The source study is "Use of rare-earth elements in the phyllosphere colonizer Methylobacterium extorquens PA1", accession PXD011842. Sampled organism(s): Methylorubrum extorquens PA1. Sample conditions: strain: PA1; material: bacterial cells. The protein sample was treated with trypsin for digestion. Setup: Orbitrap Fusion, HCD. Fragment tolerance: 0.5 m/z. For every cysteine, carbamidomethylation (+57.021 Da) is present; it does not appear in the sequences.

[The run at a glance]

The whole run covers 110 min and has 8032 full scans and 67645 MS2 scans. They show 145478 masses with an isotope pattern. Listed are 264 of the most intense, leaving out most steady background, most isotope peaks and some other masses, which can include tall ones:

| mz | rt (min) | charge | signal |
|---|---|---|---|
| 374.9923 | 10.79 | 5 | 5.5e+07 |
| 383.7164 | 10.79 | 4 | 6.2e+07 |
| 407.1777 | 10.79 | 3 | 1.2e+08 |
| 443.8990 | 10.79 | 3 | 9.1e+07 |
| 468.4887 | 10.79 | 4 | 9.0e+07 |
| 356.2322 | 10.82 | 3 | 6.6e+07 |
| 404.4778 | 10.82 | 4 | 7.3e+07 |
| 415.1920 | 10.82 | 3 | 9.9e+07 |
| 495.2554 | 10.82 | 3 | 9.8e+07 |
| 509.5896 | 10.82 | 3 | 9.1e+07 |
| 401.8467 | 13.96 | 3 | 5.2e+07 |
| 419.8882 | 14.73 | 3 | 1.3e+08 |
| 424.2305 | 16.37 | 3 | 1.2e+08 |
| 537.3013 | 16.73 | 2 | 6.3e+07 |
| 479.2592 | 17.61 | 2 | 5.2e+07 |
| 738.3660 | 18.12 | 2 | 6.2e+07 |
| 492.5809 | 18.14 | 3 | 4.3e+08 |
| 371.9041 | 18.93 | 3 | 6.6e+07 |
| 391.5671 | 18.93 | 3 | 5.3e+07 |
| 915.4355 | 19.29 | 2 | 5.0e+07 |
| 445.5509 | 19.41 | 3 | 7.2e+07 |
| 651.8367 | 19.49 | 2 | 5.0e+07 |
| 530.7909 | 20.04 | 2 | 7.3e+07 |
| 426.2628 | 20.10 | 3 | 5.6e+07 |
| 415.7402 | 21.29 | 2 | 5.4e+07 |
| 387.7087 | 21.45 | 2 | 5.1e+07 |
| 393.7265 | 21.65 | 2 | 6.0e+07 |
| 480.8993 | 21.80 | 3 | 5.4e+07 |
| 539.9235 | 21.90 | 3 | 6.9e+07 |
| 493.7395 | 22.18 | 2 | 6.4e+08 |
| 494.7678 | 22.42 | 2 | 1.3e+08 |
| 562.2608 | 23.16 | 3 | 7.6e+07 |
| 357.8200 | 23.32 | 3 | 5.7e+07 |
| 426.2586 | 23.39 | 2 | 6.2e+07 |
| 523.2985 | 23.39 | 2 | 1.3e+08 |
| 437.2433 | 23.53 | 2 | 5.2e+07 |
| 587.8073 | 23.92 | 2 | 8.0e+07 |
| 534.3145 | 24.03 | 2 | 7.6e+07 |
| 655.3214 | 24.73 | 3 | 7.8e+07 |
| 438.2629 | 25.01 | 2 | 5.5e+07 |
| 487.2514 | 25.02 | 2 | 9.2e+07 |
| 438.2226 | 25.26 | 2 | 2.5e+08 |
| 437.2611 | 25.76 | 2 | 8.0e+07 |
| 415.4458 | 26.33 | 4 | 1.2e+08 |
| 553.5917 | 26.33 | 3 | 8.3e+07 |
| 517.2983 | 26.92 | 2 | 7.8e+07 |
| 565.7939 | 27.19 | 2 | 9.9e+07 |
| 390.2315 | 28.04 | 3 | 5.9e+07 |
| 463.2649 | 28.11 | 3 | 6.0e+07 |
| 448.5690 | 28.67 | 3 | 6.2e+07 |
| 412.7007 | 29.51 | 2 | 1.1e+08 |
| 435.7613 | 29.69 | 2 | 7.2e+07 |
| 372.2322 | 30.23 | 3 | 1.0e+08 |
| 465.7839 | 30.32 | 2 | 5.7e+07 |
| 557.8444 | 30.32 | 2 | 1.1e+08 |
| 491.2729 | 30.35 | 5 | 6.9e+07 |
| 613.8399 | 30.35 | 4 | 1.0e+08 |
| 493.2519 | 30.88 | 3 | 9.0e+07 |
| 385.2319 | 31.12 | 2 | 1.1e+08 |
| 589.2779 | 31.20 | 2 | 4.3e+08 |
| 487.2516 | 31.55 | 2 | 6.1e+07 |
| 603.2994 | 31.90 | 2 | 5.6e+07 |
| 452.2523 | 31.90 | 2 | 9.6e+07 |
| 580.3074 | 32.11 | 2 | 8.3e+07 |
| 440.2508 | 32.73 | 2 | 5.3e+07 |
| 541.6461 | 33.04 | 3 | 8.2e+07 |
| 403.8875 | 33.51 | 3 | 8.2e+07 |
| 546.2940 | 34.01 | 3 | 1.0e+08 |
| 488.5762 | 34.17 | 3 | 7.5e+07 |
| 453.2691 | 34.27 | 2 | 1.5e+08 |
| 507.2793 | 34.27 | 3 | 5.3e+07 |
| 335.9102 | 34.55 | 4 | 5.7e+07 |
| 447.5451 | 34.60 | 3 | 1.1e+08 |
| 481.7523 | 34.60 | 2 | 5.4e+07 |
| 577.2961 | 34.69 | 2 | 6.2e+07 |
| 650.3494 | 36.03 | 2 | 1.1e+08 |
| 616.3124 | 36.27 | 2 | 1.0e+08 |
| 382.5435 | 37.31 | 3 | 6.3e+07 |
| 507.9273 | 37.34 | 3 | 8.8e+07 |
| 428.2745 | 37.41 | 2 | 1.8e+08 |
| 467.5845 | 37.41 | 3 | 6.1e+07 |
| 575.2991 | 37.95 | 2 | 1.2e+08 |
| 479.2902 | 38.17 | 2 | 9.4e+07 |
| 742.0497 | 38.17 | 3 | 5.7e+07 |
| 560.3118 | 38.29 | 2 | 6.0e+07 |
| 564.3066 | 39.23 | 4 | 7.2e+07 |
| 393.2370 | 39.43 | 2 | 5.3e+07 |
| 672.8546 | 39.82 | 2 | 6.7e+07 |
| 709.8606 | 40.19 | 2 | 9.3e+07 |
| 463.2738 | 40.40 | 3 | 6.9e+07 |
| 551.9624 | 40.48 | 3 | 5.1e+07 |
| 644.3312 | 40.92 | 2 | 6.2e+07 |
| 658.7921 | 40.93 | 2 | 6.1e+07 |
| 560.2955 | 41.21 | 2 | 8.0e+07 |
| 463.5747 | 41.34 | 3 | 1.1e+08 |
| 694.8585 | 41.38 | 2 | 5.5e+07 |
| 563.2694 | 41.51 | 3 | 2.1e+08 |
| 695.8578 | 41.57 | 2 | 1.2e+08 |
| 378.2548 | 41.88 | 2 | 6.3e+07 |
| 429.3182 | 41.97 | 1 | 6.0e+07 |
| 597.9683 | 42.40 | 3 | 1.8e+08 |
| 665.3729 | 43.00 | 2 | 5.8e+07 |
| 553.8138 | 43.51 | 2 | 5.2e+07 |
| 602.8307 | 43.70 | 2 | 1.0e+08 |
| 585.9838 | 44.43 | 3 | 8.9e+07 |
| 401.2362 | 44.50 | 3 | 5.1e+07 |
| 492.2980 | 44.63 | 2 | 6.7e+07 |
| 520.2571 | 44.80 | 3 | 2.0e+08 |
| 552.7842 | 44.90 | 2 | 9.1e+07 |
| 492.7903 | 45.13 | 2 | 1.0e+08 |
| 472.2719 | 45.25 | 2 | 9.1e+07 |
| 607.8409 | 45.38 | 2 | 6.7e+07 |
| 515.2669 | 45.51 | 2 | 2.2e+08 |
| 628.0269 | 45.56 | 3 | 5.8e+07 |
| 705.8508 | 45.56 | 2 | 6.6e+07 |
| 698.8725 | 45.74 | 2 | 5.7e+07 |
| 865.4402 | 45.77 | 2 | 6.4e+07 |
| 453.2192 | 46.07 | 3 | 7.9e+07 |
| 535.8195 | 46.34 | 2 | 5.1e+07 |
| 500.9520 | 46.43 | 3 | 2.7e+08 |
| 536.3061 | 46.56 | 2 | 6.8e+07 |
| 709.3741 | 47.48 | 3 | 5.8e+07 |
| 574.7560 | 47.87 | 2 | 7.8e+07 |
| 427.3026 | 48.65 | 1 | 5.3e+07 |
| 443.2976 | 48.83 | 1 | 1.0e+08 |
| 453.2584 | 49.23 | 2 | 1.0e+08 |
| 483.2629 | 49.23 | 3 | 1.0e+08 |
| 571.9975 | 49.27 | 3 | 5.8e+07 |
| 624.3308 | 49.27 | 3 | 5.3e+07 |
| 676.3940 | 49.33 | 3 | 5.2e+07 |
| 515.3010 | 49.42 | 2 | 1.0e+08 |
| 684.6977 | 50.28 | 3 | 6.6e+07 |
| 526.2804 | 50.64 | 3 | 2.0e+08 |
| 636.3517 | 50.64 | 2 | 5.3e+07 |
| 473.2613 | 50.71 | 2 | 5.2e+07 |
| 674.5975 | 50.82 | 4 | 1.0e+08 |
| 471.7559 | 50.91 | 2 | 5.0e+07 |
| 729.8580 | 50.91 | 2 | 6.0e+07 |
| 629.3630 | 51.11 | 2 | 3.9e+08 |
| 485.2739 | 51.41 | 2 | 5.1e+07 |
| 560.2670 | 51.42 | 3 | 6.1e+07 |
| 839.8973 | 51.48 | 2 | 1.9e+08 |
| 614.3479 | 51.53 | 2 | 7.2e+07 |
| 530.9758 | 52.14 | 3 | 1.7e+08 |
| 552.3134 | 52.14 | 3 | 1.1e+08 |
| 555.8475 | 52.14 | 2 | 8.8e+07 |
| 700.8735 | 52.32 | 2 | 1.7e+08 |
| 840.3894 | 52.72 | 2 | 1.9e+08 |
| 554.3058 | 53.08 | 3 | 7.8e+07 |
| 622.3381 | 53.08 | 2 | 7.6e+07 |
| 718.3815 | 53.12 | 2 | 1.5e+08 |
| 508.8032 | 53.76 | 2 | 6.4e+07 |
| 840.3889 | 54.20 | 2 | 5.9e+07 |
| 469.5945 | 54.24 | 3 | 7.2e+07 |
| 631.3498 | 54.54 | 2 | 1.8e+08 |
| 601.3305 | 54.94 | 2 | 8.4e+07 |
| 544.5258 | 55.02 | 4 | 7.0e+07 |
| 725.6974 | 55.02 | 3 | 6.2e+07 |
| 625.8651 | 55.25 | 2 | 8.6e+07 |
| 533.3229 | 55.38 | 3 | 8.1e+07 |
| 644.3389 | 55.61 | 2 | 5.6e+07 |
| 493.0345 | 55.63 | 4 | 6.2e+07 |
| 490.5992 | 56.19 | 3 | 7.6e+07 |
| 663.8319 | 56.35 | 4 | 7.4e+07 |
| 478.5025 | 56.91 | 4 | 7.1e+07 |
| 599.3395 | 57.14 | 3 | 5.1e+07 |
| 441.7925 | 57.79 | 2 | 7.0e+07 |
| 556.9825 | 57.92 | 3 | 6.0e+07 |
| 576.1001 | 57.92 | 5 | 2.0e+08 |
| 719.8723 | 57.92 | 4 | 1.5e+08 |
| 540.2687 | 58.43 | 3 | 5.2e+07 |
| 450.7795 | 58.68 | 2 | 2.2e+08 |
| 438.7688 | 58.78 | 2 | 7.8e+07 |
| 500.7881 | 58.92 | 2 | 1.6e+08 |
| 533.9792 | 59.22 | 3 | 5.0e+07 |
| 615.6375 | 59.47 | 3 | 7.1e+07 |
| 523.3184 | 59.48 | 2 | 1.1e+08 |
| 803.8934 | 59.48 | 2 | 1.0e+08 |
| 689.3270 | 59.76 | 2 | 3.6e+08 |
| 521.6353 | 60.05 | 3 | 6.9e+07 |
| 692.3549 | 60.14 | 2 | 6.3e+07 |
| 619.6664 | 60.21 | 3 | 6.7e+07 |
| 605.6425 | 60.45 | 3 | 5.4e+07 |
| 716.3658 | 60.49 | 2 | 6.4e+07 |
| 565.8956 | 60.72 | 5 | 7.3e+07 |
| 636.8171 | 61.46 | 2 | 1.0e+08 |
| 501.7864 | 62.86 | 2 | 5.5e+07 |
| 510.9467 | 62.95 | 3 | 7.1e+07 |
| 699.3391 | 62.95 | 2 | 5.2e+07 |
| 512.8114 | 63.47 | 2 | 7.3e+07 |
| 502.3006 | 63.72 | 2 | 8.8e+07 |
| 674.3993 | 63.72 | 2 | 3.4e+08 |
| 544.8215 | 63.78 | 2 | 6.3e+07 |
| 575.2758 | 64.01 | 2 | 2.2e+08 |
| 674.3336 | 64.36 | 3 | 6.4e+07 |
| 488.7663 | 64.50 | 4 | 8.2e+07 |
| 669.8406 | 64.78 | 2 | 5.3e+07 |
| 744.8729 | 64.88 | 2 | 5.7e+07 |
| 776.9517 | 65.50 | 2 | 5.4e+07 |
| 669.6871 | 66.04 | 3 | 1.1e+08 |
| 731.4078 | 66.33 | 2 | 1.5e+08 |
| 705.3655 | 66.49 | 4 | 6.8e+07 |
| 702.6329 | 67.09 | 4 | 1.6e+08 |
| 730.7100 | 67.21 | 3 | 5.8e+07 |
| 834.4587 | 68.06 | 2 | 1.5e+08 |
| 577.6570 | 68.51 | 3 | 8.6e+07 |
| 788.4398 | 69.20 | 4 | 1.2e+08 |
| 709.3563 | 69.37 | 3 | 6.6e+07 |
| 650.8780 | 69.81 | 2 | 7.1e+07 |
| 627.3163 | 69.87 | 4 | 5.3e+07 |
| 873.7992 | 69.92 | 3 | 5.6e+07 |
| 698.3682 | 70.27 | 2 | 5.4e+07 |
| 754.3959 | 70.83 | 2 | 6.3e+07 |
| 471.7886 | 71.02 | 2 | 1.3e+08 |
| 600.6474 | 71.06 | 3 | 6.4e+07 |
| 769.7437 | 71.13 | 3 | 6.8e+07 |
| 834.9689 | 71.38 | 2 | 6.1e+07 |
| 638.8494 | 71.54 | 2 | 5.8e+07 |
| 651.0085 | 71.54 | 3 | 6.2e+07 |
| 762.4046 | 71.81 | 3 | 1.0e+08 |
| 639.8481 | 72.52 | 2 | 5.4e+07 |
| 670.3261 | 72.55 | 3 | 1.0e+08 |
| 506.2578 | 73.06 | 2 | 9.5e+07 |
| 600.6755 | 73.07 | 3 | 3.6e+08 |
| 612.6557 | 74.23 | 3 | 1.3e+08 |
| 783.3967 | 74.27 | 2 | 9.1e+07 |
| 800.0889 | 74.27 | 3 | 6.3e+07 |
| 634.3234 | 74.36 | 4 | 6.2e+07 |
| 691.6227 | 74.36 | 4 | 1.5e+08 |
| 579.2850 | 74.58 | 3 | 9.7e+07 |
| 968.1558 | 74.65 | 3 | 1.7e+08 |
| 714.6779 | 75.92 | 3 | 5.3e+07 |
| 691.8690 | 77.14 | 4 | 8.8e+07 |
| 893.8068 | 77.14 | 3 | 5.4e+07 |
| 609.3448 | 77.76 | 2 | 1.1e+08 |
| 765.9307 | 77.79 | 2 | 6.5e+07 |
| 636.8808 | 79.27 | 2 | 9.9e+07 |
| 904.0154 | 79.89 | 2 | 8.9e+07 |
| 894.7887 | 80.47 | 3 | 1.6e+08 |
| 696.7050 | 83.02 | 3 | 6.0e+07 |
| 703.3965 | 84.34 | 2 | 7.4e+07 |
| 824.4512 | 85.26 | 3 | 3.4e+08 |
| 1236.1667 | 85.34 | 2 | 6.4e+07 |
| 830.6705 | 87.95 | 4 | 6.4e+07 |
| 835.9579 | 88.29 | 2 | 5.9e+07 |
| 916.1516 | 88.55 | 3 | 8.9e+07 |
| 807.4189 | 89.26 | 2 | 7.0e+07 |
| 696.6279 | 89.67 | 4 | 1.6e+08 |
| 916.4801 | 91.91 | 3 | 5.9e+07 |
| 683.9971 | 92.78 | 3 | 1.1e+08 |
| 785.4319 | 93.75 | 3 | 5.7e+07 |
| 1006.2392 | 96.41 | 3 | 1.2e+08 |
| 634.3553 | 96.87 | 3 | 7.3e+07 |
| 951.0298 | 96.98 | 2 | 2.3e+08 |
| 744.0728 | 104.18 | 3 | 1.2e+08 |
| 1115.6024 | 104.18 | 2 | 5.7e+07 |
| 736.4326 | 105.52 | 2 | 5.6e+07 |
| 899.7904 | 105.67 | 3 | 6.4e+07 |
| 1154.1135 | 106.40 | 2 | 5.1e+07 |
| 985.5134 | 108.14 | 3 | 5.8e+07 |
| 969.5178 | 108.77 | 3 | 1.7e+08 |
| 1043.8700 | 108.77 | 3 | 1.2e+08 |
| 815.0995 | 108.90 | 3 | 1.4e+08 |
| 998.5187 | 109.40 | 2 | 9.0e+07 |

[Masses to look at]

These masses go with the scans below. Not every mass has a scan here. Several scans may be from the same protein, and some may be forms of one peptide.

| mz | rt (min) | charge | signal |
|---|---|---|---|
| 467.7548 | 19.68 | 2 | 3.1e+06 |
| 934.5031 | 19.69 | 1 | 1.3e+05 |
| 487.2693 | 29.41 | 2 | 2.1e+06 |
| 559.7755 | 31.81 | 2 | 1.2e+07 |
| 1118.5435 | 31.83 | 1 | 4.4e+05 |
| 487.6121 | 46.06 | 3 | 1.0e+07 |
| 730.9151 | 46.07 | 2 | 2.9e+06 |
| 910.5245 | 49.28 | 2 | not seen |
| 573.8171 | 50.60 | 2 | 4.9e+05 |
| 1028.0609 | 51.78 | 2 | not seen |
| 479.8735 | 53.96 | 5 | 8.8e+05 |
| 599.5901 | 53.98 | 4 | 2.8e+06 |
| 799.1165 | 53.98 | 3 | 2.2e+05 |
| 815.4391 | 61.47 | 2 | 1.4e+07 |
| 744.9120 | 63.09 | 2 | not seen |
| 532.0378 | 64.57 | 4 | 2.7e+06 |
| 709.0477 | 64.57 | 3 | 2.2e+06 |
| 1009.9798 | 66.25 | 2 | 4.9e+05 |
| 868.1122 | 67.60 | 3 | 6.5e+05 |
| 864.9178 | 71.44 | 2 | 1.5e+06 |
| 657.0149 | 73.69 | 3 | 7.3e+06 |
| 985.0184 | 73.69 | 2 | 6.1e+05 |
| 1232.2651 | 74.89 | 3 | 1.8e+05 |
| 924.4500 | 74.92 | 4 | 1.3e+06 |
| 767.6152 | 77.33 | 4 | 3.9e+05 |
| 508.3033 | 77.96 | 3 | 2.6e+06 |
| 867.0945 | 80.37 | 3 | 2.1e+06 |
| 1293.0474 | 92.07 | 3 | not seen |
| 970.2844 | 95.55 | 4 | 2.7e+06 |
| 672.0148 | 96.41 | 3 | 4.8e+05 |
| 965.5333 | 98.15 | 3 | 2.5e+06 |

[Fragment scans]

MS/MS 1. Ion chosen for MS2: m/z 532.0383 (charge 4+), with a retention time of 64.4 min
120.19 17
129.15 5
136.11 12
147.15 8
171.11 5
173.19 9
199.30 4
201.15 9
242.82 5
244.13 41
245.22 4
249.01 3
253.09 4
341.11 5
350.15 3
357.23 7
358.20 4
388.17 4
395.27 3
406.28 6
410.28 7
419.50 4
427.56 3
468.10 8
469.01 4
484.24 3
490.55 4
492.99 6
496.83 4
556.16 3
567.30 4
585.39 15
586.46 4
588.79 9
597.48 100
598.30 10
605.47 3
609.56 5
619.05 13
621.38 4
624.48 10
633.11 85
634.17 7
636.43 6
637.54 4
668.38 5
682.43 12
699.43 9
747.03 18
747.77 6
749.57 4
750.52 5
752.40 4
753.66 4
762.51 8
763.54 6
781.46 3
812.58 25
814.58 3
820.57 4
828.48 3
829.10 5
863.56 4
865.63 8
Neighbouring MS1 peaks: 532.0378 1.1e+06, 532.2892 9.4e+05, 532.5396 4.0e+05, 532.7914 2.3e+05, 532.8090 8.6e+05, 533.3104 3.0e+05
Putative IDs:
- RLTLTPHDGSDAVEYLIPK, 99%
Annotation: y1 at 147.15, y2 at 244.13, y3 at 357.23, b4 at 484.24, b5 at 585.39, b6 at 682.43, b11++ at 597.48, b12++ at 633.11, b14++ at 747.03, b15++ at 828.48, y15-H2O++ at 812.58, b11-NH3++ or b11-H2O++ at 588.79, imm(Y) at 136.11, b5 isotope at 586.46

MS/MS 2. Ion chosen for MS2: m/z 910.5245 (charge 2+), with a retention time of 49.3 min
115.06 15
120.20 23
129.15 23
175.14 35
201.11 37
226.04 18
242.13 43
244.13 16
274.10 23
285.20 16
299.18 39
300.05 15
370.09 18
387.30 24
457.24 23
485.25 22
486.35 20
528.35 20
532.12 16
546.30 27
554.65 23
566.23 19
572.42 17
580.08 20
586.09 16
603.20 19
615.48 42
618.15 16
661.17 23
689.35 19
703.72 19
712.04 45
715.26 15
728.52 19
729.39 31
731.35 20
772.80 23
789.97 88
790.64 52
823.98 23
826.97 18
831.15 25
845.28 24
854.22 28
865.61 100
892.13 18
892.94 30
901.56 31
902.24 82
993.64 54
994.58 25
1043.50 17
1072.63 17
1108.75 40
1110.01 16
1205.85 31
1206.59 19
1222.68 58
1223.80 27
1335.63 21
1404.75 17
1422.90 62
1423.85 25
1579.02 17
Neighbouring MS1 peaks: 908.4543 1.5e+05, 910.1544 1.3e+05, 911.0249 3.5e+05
Putative IDs:
- LQGVSINDKHIEVIVR, 99%
Annotation: y1 at 175.14, y2 at 274.10, y3 at 387.30, y5 at 615.48, y6 at 728.52, y7 at 865.61, y8 at 993.64, y9 at 1108.75, y10 at 1222.68, y11 at 1335.63, y12 at 1422.90, y12++ at 712.04, y14 at 1579.02, y14++ at 789.97, y15++ at 854.22, b2 at 242.13, b3 at 299.18, b5 at 485.25, b11 at 1205.85, y12-H2O at 1404.75, a5 at 457.24, p-H2O++ at 901.56, y8 isotope at 994.58, y10 isotope at 1223.80, y12 isotope at 1423.85

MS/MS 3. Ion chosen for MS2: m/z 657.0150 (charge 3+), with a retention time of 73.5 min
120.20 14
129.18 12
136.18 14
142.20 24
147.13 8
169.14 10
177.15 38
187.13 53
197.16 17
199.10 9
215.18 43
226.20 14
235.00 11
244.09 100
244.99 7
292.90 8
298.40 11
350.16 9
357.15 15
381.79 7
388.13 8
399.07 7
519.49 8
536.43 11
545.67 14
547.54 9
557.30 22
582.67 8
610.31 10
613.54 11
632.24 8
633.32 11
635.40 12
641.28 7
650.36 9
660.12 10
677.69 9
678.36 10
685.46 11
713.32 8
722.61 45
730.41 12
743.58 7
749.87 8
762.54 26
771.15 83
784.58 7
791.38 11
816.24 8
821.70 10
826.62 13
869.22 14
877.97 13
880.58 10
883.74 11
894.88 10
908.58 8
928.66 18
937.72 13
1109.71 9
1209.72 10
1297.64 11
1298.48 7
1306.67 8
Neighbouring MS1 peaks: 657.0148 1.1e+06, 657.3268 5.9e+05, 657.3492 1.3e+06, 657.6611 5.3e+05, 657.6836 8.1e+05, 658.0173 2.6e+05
Against scan 1, the neutral mass is about 156.10 Da lighter. Shared peaks include scan 1's y1, y2 and y3. Shifted by that mass, divided by the ion's charge: scan 1's b11++ to 519.49 (b10++ here).
Putative IDs:
- LTLTPHDGSDAVEYLIPK, 99%
Annotation: y1 at 147.13, y2 at 244.09, y3 at 357.15, y5 at 633.32, y6 at 762.54, y6++ at 381.79, y12 at 1306.67, y13++ at 722.61, y14++ at 771.15, y15++ at 821.70, y16++ at 877.97, y17++ at 928.66, b2 at 215.18, b10++ at 519.49, y1-H2O at 129.18, y2-H2O at 226.20, b2-H2O at 197.16, a2 at 187.13, a6 at 635.40, imm(Y) at 136.18

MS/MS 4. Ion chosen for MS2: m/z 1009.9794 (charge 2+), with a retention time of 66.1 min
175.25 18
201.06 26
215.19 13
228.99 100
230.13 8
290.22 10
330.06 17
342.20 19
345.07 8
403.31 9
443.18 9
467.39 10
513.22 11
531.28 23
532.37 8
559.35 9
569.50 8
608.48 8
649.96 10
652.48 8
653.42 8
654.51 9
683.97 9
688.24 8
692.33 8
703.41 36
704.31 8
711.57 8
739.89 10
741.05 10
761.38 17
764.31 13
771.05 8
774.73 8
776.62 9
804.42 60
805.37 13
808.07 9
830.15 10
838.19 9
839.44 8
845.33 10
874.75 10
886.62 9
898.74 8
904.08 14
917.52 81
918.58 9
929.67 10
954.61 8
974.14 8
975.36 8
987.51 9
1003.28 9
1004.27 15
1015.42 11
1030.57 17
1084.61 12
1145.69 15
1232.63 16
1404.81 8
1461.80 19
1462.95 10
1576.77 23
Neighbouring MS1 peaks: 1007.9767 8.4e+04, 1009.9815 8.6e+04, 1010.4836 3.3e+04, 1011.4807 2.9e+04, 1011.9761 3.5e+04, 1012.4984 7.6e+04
Putative IDs:
- VEITDGGDSDILTGDQIDR, 99%
Annotation: y1 at 175.25, y2 at 290.22, y3 at 403.31, y4 at 531.28, y6 at 703.41, y7 at 804.42, y8 at 917.52, y9 at 1030.57, y10 at 1145.69, y11 at 1232.63, y13 at 1404.81, y14 at 1461.80, y15 at 1576.77, y16++ at 839.44, b2 at 228.99, b3 at 342.20, b4 at 443.18, b7-H2O at 654.51, b11-H2O at 1084.61, a2 at 201.06, y4 isotope at 532.37, y6 isotope at 704.31, y7 isotope at 805.37, y8 isotope at 918.58, y14 isotope at 1462.95

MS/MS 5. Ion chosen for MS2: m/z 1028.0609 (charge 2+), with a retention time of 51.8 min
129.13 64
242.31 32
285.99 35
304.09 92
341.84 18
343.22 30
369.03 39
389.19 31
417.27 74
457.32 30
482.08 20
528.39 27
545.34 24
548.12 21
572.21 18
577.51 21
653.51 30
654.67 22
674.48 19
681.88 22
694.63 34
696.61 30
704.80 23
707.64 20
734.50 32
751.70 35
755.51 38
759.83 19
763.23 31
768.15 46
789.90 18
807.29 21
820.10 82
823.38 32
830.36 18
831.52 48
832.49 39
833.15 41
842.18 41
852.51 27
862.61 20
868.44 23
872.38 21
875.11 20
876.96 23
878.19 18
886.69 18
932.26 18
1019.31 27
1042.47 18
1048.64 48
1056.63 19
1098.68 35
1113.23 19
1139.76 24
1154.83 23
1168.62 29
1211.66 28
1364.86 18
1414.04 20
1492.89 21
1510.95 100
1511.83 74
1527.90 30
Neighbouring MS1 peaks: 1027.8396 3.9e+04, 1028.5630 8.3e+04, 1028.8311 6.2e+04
Putative IDs:
- TSDLKPAMLVLDQDGKPVK, 99%
Annotation: y3 at 343.22, y8 at 886.69, y10 at 1098.68, y11 at 1211.66, y13 at 1414.04, y13++ at 707.64, y14 at 1510.95, y15++ at 820.10, y16++ at 876.96, b3 at 304.09, b4 at 417.27, b5 at 545.34, b10 at 1056.63, b14 at 1527.90, y1-H2O at 129.13, y8-H2O at 868.44, y14-H2O at 1492.89, y5 or b5-NH3 at 528.39, p-H2O++ at 1019.31, y14 isotope at 1511.83

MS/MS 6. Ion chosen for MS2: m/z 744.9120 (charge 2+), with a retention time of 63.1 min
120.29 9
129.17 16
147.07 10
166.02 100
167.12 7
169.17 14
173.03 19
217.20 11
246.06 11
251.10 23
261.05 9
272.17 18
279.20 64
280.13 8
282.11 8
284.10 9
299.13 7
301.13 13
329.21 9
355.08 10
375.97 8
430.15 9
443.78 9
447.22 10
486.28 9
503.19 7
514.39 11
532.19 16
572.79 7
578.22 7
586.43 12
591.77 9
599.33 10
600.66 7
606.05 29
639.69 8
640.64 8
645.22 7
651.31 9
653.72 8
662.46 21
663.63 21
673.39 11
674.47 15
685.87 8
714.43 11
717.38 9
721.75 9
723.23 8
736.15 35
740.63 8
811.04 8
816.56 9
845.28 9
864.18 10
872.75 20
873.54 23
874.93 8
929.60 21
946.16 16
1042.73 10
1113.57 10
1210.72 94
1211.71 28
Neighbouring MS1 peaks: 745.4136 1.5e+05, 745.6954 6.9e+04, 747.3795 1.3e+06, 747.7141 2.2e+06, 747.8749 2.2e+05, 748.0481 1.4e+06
Putative IDs:
- [Formyl]-HLPAINAAGIQEVK, 90%
Annotation: y1 at 147.07, y4 at 503.19, y6 at 673.39, y9 at 929.60, y10 at 1042.73, y11 at 1113.57, y12 at 1210.72, y12++ at 606.05, y13++ at 662.46, b1 at 166.02, b2 at 279.20, b4 at 447.22, b6 at 674.47, b8 at 816.56, b9 at 873.54, y1-H2O at 129.17, y4-NH3 at 486.28, a2 at 251.10, p-H2O++ at 736.15, y12 isotope at 1211.71

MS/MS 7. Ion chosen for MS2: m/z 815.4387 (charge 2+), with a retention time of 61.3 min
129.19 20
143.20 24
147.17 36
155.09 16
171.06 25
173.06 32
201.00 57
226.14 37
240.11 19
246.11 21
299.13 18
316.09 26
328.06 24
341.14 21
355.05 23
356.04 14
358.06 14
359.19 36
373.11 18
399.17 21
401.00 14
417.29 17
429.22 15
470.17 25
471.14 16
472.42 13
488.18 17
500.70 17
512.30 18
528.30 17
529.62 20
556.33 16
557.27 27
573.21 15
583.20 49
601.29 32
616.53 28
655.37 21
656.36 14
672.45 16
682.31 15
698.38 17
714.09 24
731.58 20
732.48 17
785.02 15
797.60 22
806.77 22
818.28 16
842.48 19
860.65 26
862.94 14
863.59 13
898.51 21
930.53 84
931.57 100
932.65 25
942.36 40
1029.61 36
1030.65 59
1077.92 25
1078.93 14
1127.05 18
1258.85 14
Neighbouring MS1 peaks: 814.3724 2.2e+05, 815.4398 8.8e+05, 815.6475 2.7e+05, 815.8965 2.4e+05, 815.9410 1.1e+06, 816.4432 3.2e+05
Putative IDs:
- ATAEDLVAQDGTVIVK, 99%
Annotation: y1 at 147.17, y2 at 246.11, y3 at 359.19, y6 at 616.53, y7 at 731.58, y9 at 930.53, y10 at 1029.61, b2 at 173.06, b4 at 373.11, b5 at 488.18, b6 at 601.29, y1-H2O at 129.19, y8-NH3 at 842.48, b2-H2O at 155.09, b3-H2O at 226.14, b5-H2O at 470.17, b6-H2O at 583.20, b7-H2O at 682.31, a6 at 573.21, a7 at 672.45

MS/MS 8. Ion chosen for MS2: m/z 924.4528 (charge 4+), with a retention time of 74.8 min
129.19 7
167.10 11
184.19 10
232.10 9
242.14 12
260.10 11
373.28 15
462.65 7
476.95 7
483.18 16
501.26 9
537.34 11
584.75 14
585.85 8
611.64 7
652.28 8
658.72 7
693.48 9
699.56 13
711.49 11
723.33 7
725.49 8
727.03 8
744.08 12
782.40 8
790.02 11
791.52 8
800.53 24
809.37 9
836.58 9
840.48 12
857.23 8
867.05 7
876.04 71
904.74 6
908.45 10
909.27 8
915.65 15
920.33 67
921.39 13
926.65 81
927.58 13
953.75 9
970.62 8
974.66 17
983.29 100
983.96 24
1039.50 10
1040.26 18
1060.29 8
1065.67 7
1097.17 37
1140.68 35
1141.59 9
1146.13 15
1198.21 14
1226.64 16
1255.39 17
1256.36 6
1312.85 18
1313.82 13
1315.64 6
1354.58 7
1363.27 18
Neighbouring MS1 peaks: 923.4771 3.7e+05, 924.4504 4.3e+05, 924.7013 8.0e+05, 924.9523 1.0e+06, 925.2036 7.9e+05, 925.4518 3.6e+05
Putative IDs:
- QMLQKVEITDGGDSDILTGDQIDRTELADFNEK, 99%
Annotation: y4 at 537.34, y5 at 652.28, y6 at 723.33, y7 at 836.58, y13++ at 790.02, y15++ at 876.04, y16++ at 926.65, y17++ at 983.29, y18++ at 1039.50, y18+++ at 693.48, y19++ at 1097.17, y20++ at 1140.68, y21++ at 1198.21, y23++ at 1255.39, y24++ at 1312.85, y25++ at 1363.27, y29+++ at 1065.67, y31+++ at 1146.13, b2 at 260.10, b3 at 373.28, b4 at 501.26, b8 at 970.62, b15++ at 809.37, y1-H2O at 129.19, b2-H2O at 242.14, b7-NH3 at 840.48, a2 at 232.10, b4-H2O or y8++ at 483.18, y22++ or b11-NH3 at 1226.64, p-H2O++++ at 920.33

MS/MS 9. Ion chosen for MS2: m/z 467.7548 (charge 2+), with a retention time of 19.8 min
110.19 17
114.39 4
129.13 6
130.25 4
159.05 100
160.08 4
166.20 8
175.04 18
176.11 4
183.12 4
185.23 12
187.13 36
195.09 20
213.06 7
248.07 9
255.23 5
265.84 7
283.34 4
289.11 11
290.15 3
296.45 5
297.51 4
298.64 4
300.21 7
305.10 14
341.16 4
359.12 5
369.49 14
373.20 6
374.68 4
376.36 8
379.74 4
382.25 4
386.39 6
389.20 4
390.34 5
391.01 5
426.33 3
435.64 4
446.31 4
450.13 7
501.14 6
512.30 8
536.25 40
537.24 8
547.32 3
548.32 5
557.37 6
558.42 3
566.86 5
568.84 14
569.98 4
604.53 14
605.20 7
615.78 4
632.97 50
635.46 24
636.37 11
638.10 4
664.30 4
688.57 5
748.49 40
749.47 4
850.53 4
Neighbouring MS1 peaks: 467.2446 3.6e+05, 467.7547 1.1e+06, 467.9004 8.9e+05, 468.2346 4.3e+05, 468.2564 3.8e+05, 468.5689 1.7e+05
Putative IDs:
- SVLVCQTK, 98%
Annotation: y2 at 248.07, y3 at 376.36, y4 at 536.25, y5 at 635.46, y6 at 748.49, b2 at 187.13, b3 at 300.21, y1-H2O at 129.13, a2 at 159.05, y4 isotope at 537.24, y5 isotope at 636.37, y6 isotope at 749.47

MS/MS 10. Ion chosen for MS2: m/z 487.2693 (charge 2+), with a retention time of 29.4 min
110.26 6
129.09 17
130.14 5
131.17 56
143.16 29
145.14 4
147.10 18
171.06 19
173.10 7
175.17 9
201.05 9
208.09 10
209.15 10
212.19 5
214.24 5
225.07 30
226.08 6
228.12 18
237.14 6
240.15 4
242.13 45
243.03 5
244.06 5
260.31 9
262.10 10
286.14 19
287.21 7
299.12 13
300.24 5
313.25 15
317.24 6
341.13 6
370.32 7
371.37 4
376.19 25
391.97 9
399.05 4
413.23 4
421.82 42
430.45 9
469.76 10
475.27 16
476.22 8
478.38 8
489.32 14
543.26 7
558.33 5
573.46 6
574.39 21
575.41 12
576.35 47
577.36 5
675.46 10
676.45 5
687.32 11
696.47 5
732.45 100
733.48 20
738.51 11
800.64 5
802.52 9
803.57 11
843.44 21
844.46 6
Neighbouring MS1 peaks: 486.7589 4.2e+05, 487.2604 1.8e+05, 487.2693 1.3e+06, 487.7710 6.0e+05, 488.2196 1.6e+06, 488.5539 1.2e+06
Against scan 2, this peptide measures about 846.51 Da lighter. Recurring here: that scan's b2 and b3. Shifted by that mass: that scan's y8 to 147.10 (y1 here), y9 to 262.10 (y2 here), y10 to 376.19 (y3 here), y11 to 489.32 (y4 here), y12 to 576.35 (y5 here).
Putative IDs:
- LQGVSINDK, 99%
Annotation: y1 at 147.10, y2 at 262.10, y3 at 376.19, y4 at 489.32, y5 at 576.35, y6 at 675.46, y7 at 732.45, b2 at 242.13, b3 at 299.12, y1-H2O at 129.09, y2-H2O at 244.06, y5-H2O at 558.33, y8-NH3 at 843.44, y8-H2O++ at 421.82, b2-NH3 at 225.07, a2 at 214.24, a4 at 370.32, p-H2O++ at 478.38, y5 isotope at 577.36, y6 isotope at 676.45, y7 isotope at 733.48, y8-NH3 isotope at 844.46

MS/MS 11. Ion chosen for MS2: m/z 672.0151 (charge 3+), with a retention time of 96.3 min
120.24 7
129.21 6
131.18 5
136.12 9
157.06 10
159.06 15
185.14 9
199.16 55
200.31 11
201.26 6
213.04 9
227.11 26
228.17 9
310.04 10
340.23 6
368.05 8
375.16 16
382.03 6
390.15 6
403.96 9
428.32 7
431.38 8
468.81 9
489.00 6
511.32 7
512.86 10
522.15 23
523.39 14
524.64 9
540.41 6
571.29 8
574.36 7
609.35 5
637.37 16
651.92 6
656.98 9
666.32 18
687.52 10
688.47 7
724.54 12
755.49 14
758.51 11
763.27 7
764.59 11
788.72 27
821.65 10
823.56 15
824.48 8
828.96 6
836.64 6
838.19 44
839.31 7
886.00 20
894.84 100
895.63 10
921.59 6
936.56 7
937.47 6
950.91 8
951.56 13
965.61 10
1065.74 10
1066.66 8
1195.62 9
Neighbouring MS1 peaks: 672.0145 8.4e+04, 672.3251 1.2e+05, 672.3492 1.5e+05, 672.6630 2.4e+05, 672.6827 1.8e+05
Putative IDs:
- ILLVEDHEEIWDFLSR, 99%
Annotation: y3 at 375.16, y4 at 522.15, y5 at 637.37, y6 at 823.56, y7 at 936.56, y7++ at 468.81, y12++ at 788.72, y13++ at 838.19, y14++ at 894.84, y15++ at 950.91, b2 at 227.11, b3 at 340.23, y1-H2O at 157.06, y13-H2O++ at 828.96, a2 at 199.16, imm(F) at 120.24, imm(W) at 159.06, y6 isotope at 824.48

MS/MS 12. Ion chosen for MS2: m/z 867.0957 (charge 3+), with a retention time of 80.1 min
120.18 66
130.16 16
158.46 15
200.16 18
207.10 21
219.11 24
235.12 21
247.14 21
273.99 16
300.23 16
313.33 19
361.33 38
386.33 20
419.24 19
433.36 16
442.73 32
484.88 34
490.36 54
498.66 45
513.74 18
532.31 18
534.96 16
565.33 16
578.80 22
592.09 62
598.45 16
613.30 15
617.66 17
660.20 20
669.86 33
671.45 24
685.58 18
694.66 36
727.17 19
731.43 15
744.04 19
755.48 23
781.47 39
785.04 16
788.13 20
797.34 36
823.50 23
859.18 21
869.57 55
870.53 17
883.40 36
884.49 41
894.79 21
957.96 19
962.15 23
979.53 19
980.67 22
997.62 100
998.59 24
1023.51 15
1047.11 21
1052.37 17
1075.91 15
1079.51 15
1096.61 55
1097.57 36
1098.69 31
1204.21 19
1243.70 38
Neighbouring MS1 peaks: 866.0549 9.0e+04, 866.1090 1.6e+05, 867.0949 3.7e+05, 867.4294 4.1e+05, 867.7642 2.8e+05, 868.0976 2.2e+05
Putative IDs:
- TFHIGGAAQIADSSFVESSFEGTIK, 98%
Annotation: y3 at 361.33, y7 at 781.47, y9 at 997.62, y10 at 1096.61, y11 at 1243.70, y16++ at 859.18, b3 at 386.33, b6 at 613.30, b8 at 755.48, b9 at 883.40, b12++ at 592.09, y1-NH3 at 130.16, b14-H2O++ at 669.86, b10-NH3 or y9-H2O at 979.53, imm(F) at 120.18, y9 isotope at 998.59, y10 isotope at 1097.57

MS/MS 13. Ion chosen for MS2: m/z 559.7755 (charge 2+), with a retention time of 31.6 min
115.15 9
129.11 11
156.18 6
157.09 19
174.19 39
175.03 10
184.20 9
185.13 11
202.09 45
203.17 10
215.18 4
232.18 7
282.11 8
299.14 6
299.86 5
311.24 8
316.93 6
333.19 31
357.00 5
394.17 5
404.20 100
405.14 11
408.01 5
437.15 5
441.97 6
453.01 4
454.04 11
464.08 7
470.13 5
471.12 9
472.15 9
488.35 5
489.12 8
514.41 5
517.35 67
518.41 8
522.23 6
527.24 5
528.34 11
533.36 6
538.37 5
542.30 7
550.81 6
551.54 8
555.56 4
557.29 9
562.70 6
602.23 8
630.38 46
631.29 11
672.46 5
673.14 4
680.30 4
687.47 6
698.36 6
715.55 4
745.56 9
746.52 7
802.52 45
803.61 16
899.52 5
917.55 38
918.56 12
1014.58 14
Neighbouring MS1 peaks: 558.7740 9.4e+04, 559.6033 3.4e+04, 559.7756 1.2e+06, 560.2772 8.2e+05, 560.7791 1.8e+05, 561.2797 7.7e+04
Putative IDs:
- NSDGDLIATGR, 99%
Annotation: y2 at 232.18, y3 at 333.19, y4 at 404.20, y5 at 517.35, y6 at 630.38, y7 at 745.56, y8 at 802.52, y9 at 917.55, b2 at 202.09, b5 at 489.12, b6 at 602.23, y1-H2O at 157.09, y2-NH3 at 215.18, y9-H2O at 899.52, b2-H2O at 184.20, b2-NH3 at 185.13, b3-H2O at 299.14, b5-H2O at 471.12, b7-NH3 at 698.36, a2 at 174.19, p-H2O++ at 550.81, y4 isotope at 405.14, y5 isotope at 518.41, y6 isotope at 631.29, y8 isotope at 803.61, y9 isotope at 918.56

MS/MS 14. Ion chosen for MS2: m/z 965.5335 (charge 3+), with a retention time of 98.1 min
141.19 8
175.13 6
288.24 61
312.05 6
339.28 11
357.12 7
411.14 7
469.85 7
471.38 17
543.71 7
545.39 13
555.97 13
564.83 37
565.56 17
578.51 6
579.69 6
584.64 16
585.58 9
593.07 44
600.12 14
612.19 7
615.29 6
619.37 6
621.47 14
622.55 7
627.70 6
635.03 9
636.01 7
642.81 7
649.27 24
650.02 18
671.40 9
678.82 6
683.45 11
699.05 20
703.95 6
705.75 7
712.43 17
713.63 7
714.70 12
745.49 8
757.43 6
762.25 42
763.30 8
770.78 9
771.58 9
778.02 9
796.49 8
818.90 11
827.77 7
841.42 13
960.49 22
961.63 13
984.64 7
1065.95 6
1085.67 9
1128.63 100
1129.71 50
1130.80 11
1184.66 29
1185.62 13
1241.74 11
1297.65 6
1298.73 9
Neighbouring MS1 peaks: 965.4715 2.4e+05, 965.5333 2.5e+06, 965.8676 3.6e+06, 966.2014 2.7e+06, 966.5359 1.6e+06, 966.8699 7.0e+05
Putative IDs:
- VDTLDGLKENVIVGSLIPAGTGSLAADIR, 90%
Annotation: y1 at 175.13, y2 at 288.24, y5 at 545.39, y7 at 745.49, y10 at 960.49, y12 at 1128.63, y12++ at 564.83, y13 at 1241.74, y13++ at 621.47, b10 at 1085.67, b11 at 1184.66, b11++ at 593.07, b12 at 1297.65, b12++ at 649.27, b13++ at 699.05, b15++ at 770.78, b16++ at 827.77, y15-H2O++ at 712.43, y10 isotope at 961.63, y12 isotope at 1129.71, b11 isotope at 1185.62

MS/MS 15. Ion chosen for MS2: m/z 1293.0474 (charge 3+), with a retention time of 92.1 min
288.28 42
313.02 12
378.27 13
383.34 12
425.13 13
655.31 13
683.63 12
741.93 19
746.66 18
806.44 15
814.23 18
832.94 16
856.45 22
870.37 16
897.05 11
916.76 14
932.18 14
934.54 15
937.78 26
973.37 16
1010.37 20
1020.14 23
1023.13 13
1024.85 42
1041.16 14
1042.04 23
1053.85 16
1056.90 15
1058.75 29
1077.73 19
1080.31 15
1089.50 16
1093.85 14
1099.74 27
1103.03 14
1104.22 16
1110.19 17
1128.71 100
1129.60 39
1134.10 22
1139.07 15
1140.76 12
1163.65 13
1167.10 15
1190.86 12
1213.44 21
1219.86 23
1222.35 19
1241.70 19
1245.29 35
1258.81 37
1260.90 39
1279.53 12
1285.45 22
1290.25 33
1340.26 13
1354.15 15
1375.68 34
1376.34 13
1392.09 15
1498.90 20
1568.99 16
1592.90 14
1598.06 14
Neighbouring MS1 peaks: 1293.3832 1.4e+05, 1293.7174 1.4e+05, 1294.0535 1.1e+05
Compared with scan 14, this peptide measures about 982.54 Da heavier. The peaks in common include scan 14's y2, y12 and y13. Shifted by that mass, divided by the ion's charge: that scan's b12++ to 1140.76 (b22++ here).
Putative IDs:
- VLTEAAVNGKVDTLDGLKENVIVGSLIPAGTGSLAADIR, 60%
Annotation: y2 at 288.28, y12 at 1128.71, y13 at 1241.70, y16 at 1498.90, y17 at 1598.06, y26++ at 1290.25, b22++ at 1140.76, b27++ at 1375.68, b29+++ at 973.37, y12 isotope at 1129.60

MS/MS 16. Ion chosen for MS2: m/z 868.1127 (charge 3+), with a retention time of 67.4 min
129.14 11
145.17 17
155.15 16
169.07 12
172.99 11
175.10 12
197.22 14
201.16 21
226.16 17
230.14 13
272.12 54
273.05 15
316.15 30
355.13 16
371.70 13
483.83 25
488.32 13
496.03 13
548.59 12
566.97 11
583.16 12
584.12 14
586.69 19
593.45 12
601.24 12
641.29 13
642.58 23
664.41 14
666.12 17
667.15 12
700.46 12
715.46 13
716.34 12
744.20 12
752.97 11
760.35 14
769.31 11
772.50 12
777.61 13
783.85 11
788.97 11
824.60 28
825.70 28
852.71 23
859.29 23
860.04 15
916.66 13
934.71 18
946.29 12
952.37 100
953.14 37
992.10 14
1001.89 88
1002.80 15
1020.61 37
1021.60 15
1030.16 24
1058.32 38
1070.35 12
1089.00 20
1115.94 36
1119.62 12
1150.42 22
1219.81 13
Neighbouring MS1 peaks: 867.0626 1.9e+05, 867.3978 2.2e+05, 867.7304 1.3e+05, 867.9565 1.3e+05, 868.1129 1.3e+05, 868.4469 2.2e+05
Against scan 7, the neutral mass is about 972.45 Da heavier. Recurring here: that scan's b2, b5 and b6. Moved by the same mass: scan 7's y1 to 1119.62 (y9 here).
Putative IDs:
- ATAEDLVAQDGTVIVKTNETIEER, 99%
Annotation: y1 at 175.10, y9 at 1119.62, y15++ at 852.71, y16++ at 916.66, y17++ at 952.37, y18++ at 1001.89, y19++ at 1058.32, y20++ at 1115.94, b2 at 172.99, b5 at 488.32, b6 at 601.24, b7 at 700.46, b12++ at 586.69, b22++ at 1150.42, b2-H2O at 155.15, b3-H2O at 226.16, b4-H2O at 355.13, a2 at 145.17

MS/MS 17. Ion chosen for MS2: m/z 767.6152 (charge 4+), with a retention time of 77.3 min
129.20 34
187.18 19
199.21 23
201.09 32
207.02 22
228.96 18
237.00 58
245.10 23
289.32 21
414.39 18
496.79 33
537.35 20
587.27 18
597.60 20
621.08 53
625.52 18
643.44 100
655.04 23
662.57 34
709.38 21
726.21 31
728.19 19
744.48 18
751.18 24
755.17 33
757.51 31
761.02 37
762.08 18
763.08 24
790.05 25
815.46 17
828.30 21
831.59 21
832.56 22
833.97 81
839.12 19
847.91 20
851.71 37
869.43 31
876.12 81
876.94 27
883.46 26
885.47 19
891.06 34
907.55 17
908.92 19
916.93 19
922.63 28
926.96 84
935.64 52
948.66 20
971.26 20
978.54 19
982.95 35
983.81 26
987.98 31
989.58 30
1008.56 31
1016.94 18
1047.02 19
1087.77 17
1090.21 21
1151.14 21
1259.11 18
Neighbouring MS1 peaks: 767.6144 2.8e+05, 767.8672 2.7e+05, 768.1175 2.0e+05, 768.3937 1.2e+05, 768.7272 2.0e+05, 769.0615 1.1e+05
Putative IDs:
- VEITDGGDSDILTGDQIDRTELADFNEK as its M+1 isotope, 65%
- VEITDGGDSDILTGDQ[Deamidated]IDRTELADFNEK, 10%
Deamidation and a 13C precursor both add about 1 Da.
Annotation for the leading candidate: y4 at 537.35, y13++ at 790.05, y15++ at 876.12, y17++ at 982.95, y20+++ at 761.02, b2 at 228.96, b10 at 989.58, y1-H2O at 129.20, a2 at 201.09, a6 at 587.27, p-H2O++++ at 763.08

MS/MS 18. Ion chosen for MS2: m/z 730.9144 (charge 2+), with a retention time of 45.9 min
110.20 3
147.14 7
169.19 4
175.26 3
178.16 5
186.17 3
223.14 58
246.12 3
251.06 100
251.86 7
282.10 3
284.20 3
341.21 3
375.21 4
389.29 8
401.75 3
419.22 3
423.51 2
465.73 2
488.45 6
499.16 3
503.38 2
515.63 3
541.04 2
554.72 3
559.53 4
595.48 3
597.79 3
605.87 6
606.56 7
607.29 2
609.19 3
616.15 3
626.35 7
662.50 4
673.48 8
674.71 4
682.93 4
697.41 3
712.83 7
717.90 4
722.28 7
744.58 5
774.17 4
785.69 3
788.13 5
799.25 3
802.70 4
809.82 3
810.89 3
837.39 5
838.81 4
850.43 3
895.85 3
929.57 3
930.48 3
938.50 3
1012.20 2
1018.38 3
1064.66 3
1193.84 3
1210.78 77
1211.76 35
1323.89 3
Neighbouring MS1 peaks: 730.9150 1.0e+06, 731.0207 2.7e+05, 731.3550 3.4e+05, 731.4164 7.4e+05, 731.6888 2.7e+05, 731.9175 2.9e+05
Against scan 6, this peptide measures about 28.00 Da lighter. Recurring here: that scan's y1, y4, y6, y9, y12 and y13++. Shifted by that mass: scan 6's b2 to 251.06, b4 to 419.22.
Putative IDs:
- HLPAINAAGIQEVK, 99%
Annotation: y1 at 147.14, y2 at 246.12, y3 at 375.21, y4 at 503.38, y6 at 673.48, y7 at 744.58, y9 at 929.57, y12 at 1210.78, y13 at 1323.89, y13++ at 662.50, b2 at 251.06, b4 at 419.22, a2 at 223.14, y12 isotope at 1211.76

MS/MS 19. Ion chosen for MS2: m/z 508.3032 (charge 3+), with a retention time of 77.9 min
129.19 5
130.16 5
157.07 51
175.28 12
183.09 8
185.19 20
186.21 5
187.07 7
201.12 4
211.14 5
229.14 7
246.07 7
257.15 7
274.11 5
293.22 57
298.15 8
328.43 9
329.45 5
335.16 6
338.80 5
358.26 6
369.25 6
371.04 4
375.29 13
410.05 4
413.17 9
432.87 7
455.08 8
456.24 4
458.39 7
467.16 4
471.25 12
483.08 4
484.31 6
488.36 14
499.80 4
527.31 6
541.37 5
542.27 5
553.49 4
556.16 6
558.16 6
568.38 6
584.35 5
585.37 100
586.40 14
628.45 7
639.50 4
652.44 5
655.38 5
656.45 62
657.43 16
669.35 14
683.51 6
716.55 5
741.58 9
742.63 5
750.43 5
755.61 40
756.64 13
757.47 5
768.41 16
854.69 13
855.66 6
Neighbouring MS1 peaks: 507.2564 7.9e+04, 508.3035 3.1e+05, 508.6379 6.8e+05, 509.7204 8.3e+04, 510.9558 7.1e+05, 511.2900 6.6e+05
Putative IDs:
- AIIDAGQVVAPLSIR, 99%
Annotation: y1 at 175.28, y3 at 375.29, y4 at 488.36, y5 at 585.37, y5++ at 293.22, y6 at 656.45, y7 at 755.61, y8 at 854.69, b2 at 185.19, b3 at 298.15, b4 at 413.17, b5 at 484.31, b6 at 541.37, b7 at 669.35, b8 at 768.41, y4-NH3 at 471.25, a2 or y1-H2O at 157.07, y5 isotope at 586.40, y6 isotope at 657.43, y7 isotope at 756.64, y8 isotope at 855.66

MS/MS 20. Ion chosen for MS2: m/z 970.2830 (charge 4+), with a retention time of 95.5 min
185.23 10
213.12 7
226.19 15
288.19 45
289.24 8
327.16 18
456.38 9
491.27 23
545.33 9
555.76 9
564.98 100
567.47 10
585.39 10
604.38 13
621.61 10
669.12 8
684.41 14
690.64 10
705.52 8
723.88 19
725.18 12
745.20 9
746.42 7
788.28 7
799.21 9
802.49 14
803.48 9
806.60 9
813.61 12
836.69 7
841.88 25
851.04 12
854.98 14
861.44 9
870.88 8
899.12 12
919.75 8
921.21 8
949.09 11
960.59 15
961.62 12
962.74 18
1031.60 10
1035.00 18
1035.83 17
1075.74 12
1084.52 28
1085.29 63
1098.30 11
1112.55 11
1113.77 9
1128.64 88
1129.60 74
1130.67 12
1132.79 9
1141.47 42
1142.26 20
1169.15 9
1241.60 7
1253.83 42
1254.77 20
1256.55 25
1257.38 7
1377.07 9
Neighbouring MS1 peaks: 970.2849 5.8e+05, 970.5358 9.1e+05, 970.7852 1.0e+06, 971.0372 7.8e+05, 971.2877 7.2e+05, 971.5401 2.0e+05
Compared with scan 14, this peptide measures about 983.52 Da heavier. Recurring here: scan 14's y2, y5, y10, y12, y12++, y13 and y13++. Moved by the same mass, divided by the ion's charge: scan 14's b11++ to 1084.52 (b21++ here), b12++ to 1141.47 (b22++ here).
Putative IDs:
- VLTEAAVN[Deamidated]GKVDTLDGLKENVIVGSLIPAGTGSLAADIR, 60%
- VLTEAAVNGKVDTLDGLKEN[Deamidated]VIVGSLIPAGTGSLAADIR, 15%
Same sequence; the site is what is uncertain.
Annotation for the leading candidate: y2 at 288.19, y5 at 545.33, y8 at 802.49, y10 at 960.59, y11 at 1031.60, y12 at 1128.64, y12++ at 564.98, y13 at 1241.60, y13++ at 621.61, y20++ at 962.74, b2 at 213.12, b6 at 585.39, b7 at 684.41, b20++ at 1035.00, b20+++ at 690.64, b21++ at 1084.52, b22++ at 1141.47, y4-H2O at 456.38, b21-H2O++ at 1075.74, b25-H2O++ at 1253.83, a2 at 185.23, y8 isotope at 803.48, y12 isotope at 1129.60

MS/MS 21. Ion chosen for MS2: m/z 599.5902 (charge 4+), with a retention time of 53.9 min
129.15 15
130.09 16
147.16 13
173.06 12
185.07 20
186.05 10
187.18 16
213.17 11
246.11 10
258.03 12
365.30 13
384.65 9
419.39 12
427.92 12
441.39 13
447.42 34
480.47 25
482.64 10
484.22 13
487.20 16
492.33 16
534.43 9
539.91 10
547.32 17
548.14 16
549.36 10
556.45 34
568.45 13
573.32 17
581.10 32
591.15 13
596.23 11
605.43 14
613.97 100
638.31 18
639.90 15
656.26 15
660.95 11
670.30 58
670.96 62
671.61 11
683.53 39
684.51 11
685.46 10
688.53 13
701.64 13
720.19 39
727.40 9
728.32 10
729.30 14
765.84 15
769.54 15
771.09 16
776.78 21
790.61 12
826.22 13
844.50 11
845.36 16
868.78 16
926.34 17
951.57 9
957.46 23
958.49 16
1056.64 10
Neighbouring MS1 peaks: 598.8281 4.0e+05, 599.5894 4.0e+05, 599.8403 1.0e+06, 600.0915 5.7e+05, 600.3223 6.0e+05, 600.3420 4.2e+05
Putative IDs:
- TSDLKPAMLVLDQDGKPVKLAR, 99%
Annotation: y2 at 246.11, y4 at 487.20, y6 at 683.53, y9++ at 492.33, y10++ at 556.45, y11++ at 613.97, y12++ at 670.30, y12+++ at 447.42, y13++ at 720.19, y14++ at 776.78, y17++ at 926.34, b8 at 844.50, b9 at 957.46, b10 at 1056.64, y5-H2O at 568.45, y8 or y16-H2O++ at 868.78, y6 isotope at 684.51, b9 isotope at 958.49

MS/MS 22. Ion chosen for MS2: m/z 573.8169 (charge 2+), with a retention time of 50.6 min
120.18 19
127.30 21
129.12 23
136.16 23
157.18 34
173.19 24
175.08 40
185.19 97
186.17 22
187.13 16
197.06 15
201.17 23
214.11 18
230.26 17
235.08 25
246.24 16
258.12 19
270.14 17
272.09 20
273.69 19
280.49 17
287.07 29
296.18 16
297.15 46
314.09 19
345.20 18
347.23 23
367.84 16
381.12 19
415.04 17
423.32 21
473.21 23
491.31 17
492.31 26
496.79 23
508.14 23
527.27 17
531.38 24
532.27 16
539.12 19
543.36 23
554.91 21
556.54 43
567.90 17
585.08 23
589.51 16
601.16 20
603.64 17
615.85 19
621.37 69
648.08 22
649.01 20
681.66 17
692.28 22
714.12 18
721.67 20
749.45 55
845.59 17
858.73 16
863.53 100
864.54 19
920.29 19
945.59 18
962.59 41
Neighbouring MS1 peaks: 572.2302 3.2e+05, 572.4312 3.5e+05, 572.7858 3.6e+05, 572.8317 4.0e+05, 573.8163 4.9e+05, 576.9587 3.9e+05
Putative IDs:
- LAVNGAEFVAR, 99%
Annotation: y1 at 175.08, y2 at 246.24, y3 at 345.20, y4 at 492.31, y5 at 621.37, y6 at 692.28, y7 at 749.45, y8 at 863.53, y9 at 962.59, b2 at 185.19, a2 or y1-H2O at 157.18, imm(F) at 120.18, y8 isotope at 864.54

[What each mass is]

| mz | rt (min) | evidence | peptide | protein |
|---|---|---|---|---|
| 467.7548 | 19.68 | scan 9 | SVLVCQTK | rpoC |
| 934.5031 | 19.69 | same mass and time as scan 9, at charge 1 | SVLVCQTK | rpoC |
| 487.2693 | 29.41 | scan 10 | LQGVSINDK | rpoC |
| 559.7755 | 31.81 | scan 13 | NSDGDLIATGR | rpoC |
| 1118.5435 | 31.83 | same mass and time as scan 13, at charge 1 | NSDGDLIATGR | rpoC |
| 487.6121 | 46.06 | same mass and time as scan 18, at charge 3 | HLPAINAAGIQEVK | rpoC |
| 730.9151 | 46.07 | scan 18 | HLPAINAAGIQEVK | rpoC |
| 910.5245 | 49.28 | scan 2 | LQGVSINDKHIEVIVR | rpoC |
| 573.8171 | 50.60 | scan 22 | LAVNGAEFVAR | Exopolyphosphatase (A0A1S1P5P8) |
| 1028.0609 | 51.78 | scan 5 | TSDLKPAMLVLDQDGKPVK | rpoC |
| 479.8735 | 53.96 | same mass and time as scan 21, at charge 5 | TSDLKPAMLVLDQDGKPVKLAR | rpoC |
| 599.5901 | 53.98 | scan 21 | TSDLKPAMLVLDQDGKPVKLAR | rpoC |
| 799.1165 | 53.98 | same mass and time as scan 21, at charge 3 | TSDLKPAMLVLDQDGKPVKLAR | rpoC |
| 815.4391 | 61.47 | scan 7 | ATAEDLVAQDGTVIVK | rpoC |
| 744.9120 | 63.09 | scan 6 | [Formyl]-HLPAINAAGIQEVK | rpoC |
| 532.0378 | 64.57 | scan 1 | RLTLTPHDGSDAVEYLIPK | rpoC |
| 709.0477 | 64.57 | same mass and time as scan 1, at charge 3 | RLTLTPHDGSDAVEYLIPK | rpoC |
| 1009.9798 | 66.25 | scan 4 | VEITDGGDSDILTGDQIDR | rpoC |
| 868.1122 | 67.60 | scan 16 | ATAEDLVAQDGTVIVKTNETIEER | rpoC |
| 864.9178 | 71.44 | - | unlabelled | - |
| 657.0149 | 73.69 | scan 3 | LTLTPHDGSDAVEYLIPK | rpoC |
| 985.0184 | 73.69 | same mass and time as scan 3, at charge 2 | LTLTPHDGSDAVEYLIPK | rpoC |
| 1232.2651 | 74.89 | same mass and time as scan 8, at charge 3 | QMLQKVEITDGGDSDILTGDQIDRTELADFNEK | rpoC |
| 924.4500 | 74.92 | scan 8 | QMLQKVEITDGGDSDILTGDQIDRTELADFNEK | rpoC |
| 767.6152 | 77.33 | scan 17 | VEITDGGDSDILTGDQIDRTELADFNEK as its M+1 isotope (uncertain) | rpoC, if the peptide is right |
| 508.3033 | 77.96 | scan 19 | AIIDAGQVVAPLSIR | rpoC |
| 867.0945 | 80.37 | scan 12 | TFHIGGAAQIADSSFVESSFEGTIK | rpoC |
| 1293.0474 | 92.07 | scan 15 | VLTEAAVNGKVDTLDGLKENVIVGSLIPAGTGSLAADIR (uncertain) | rpoC, if the peptide is right |
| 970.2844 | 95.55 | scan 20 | VLTEAAVN[Deamidated]GKVDTLDGLKENVIVGSLIPAGTGSLAADIR (uncertain) | rpoC, if the peptide is right |
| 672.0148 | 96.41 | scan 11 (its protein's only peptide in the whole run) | ILLVEDHEEIWDFLSR | Response regulator (A0A1S1PBS8) (rests on one peptide) |
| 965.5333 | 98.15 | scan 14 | VDTLDGLKENVIVGSLIPAGTGSLAADIR | rpoC |

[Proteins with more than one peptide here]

- Scans 1, 2, 3, 4, 5, 6, 7, 8, 9, 10, 12, 13, 14, 16, 18, 19 and 21: 16 peptides of DNA-directed RNA polymerase subunit beta' (rpoC, A9W8N9, Methylorubrum extorquens). These scans cover residues 830-844, 849-886, 889-896, 939-963, 972-982, 1074-1095, 1176-1194, 1245-1293 and 1343-1371 of its 1405 residues. Scans 15, 17 and 20 may belong here too.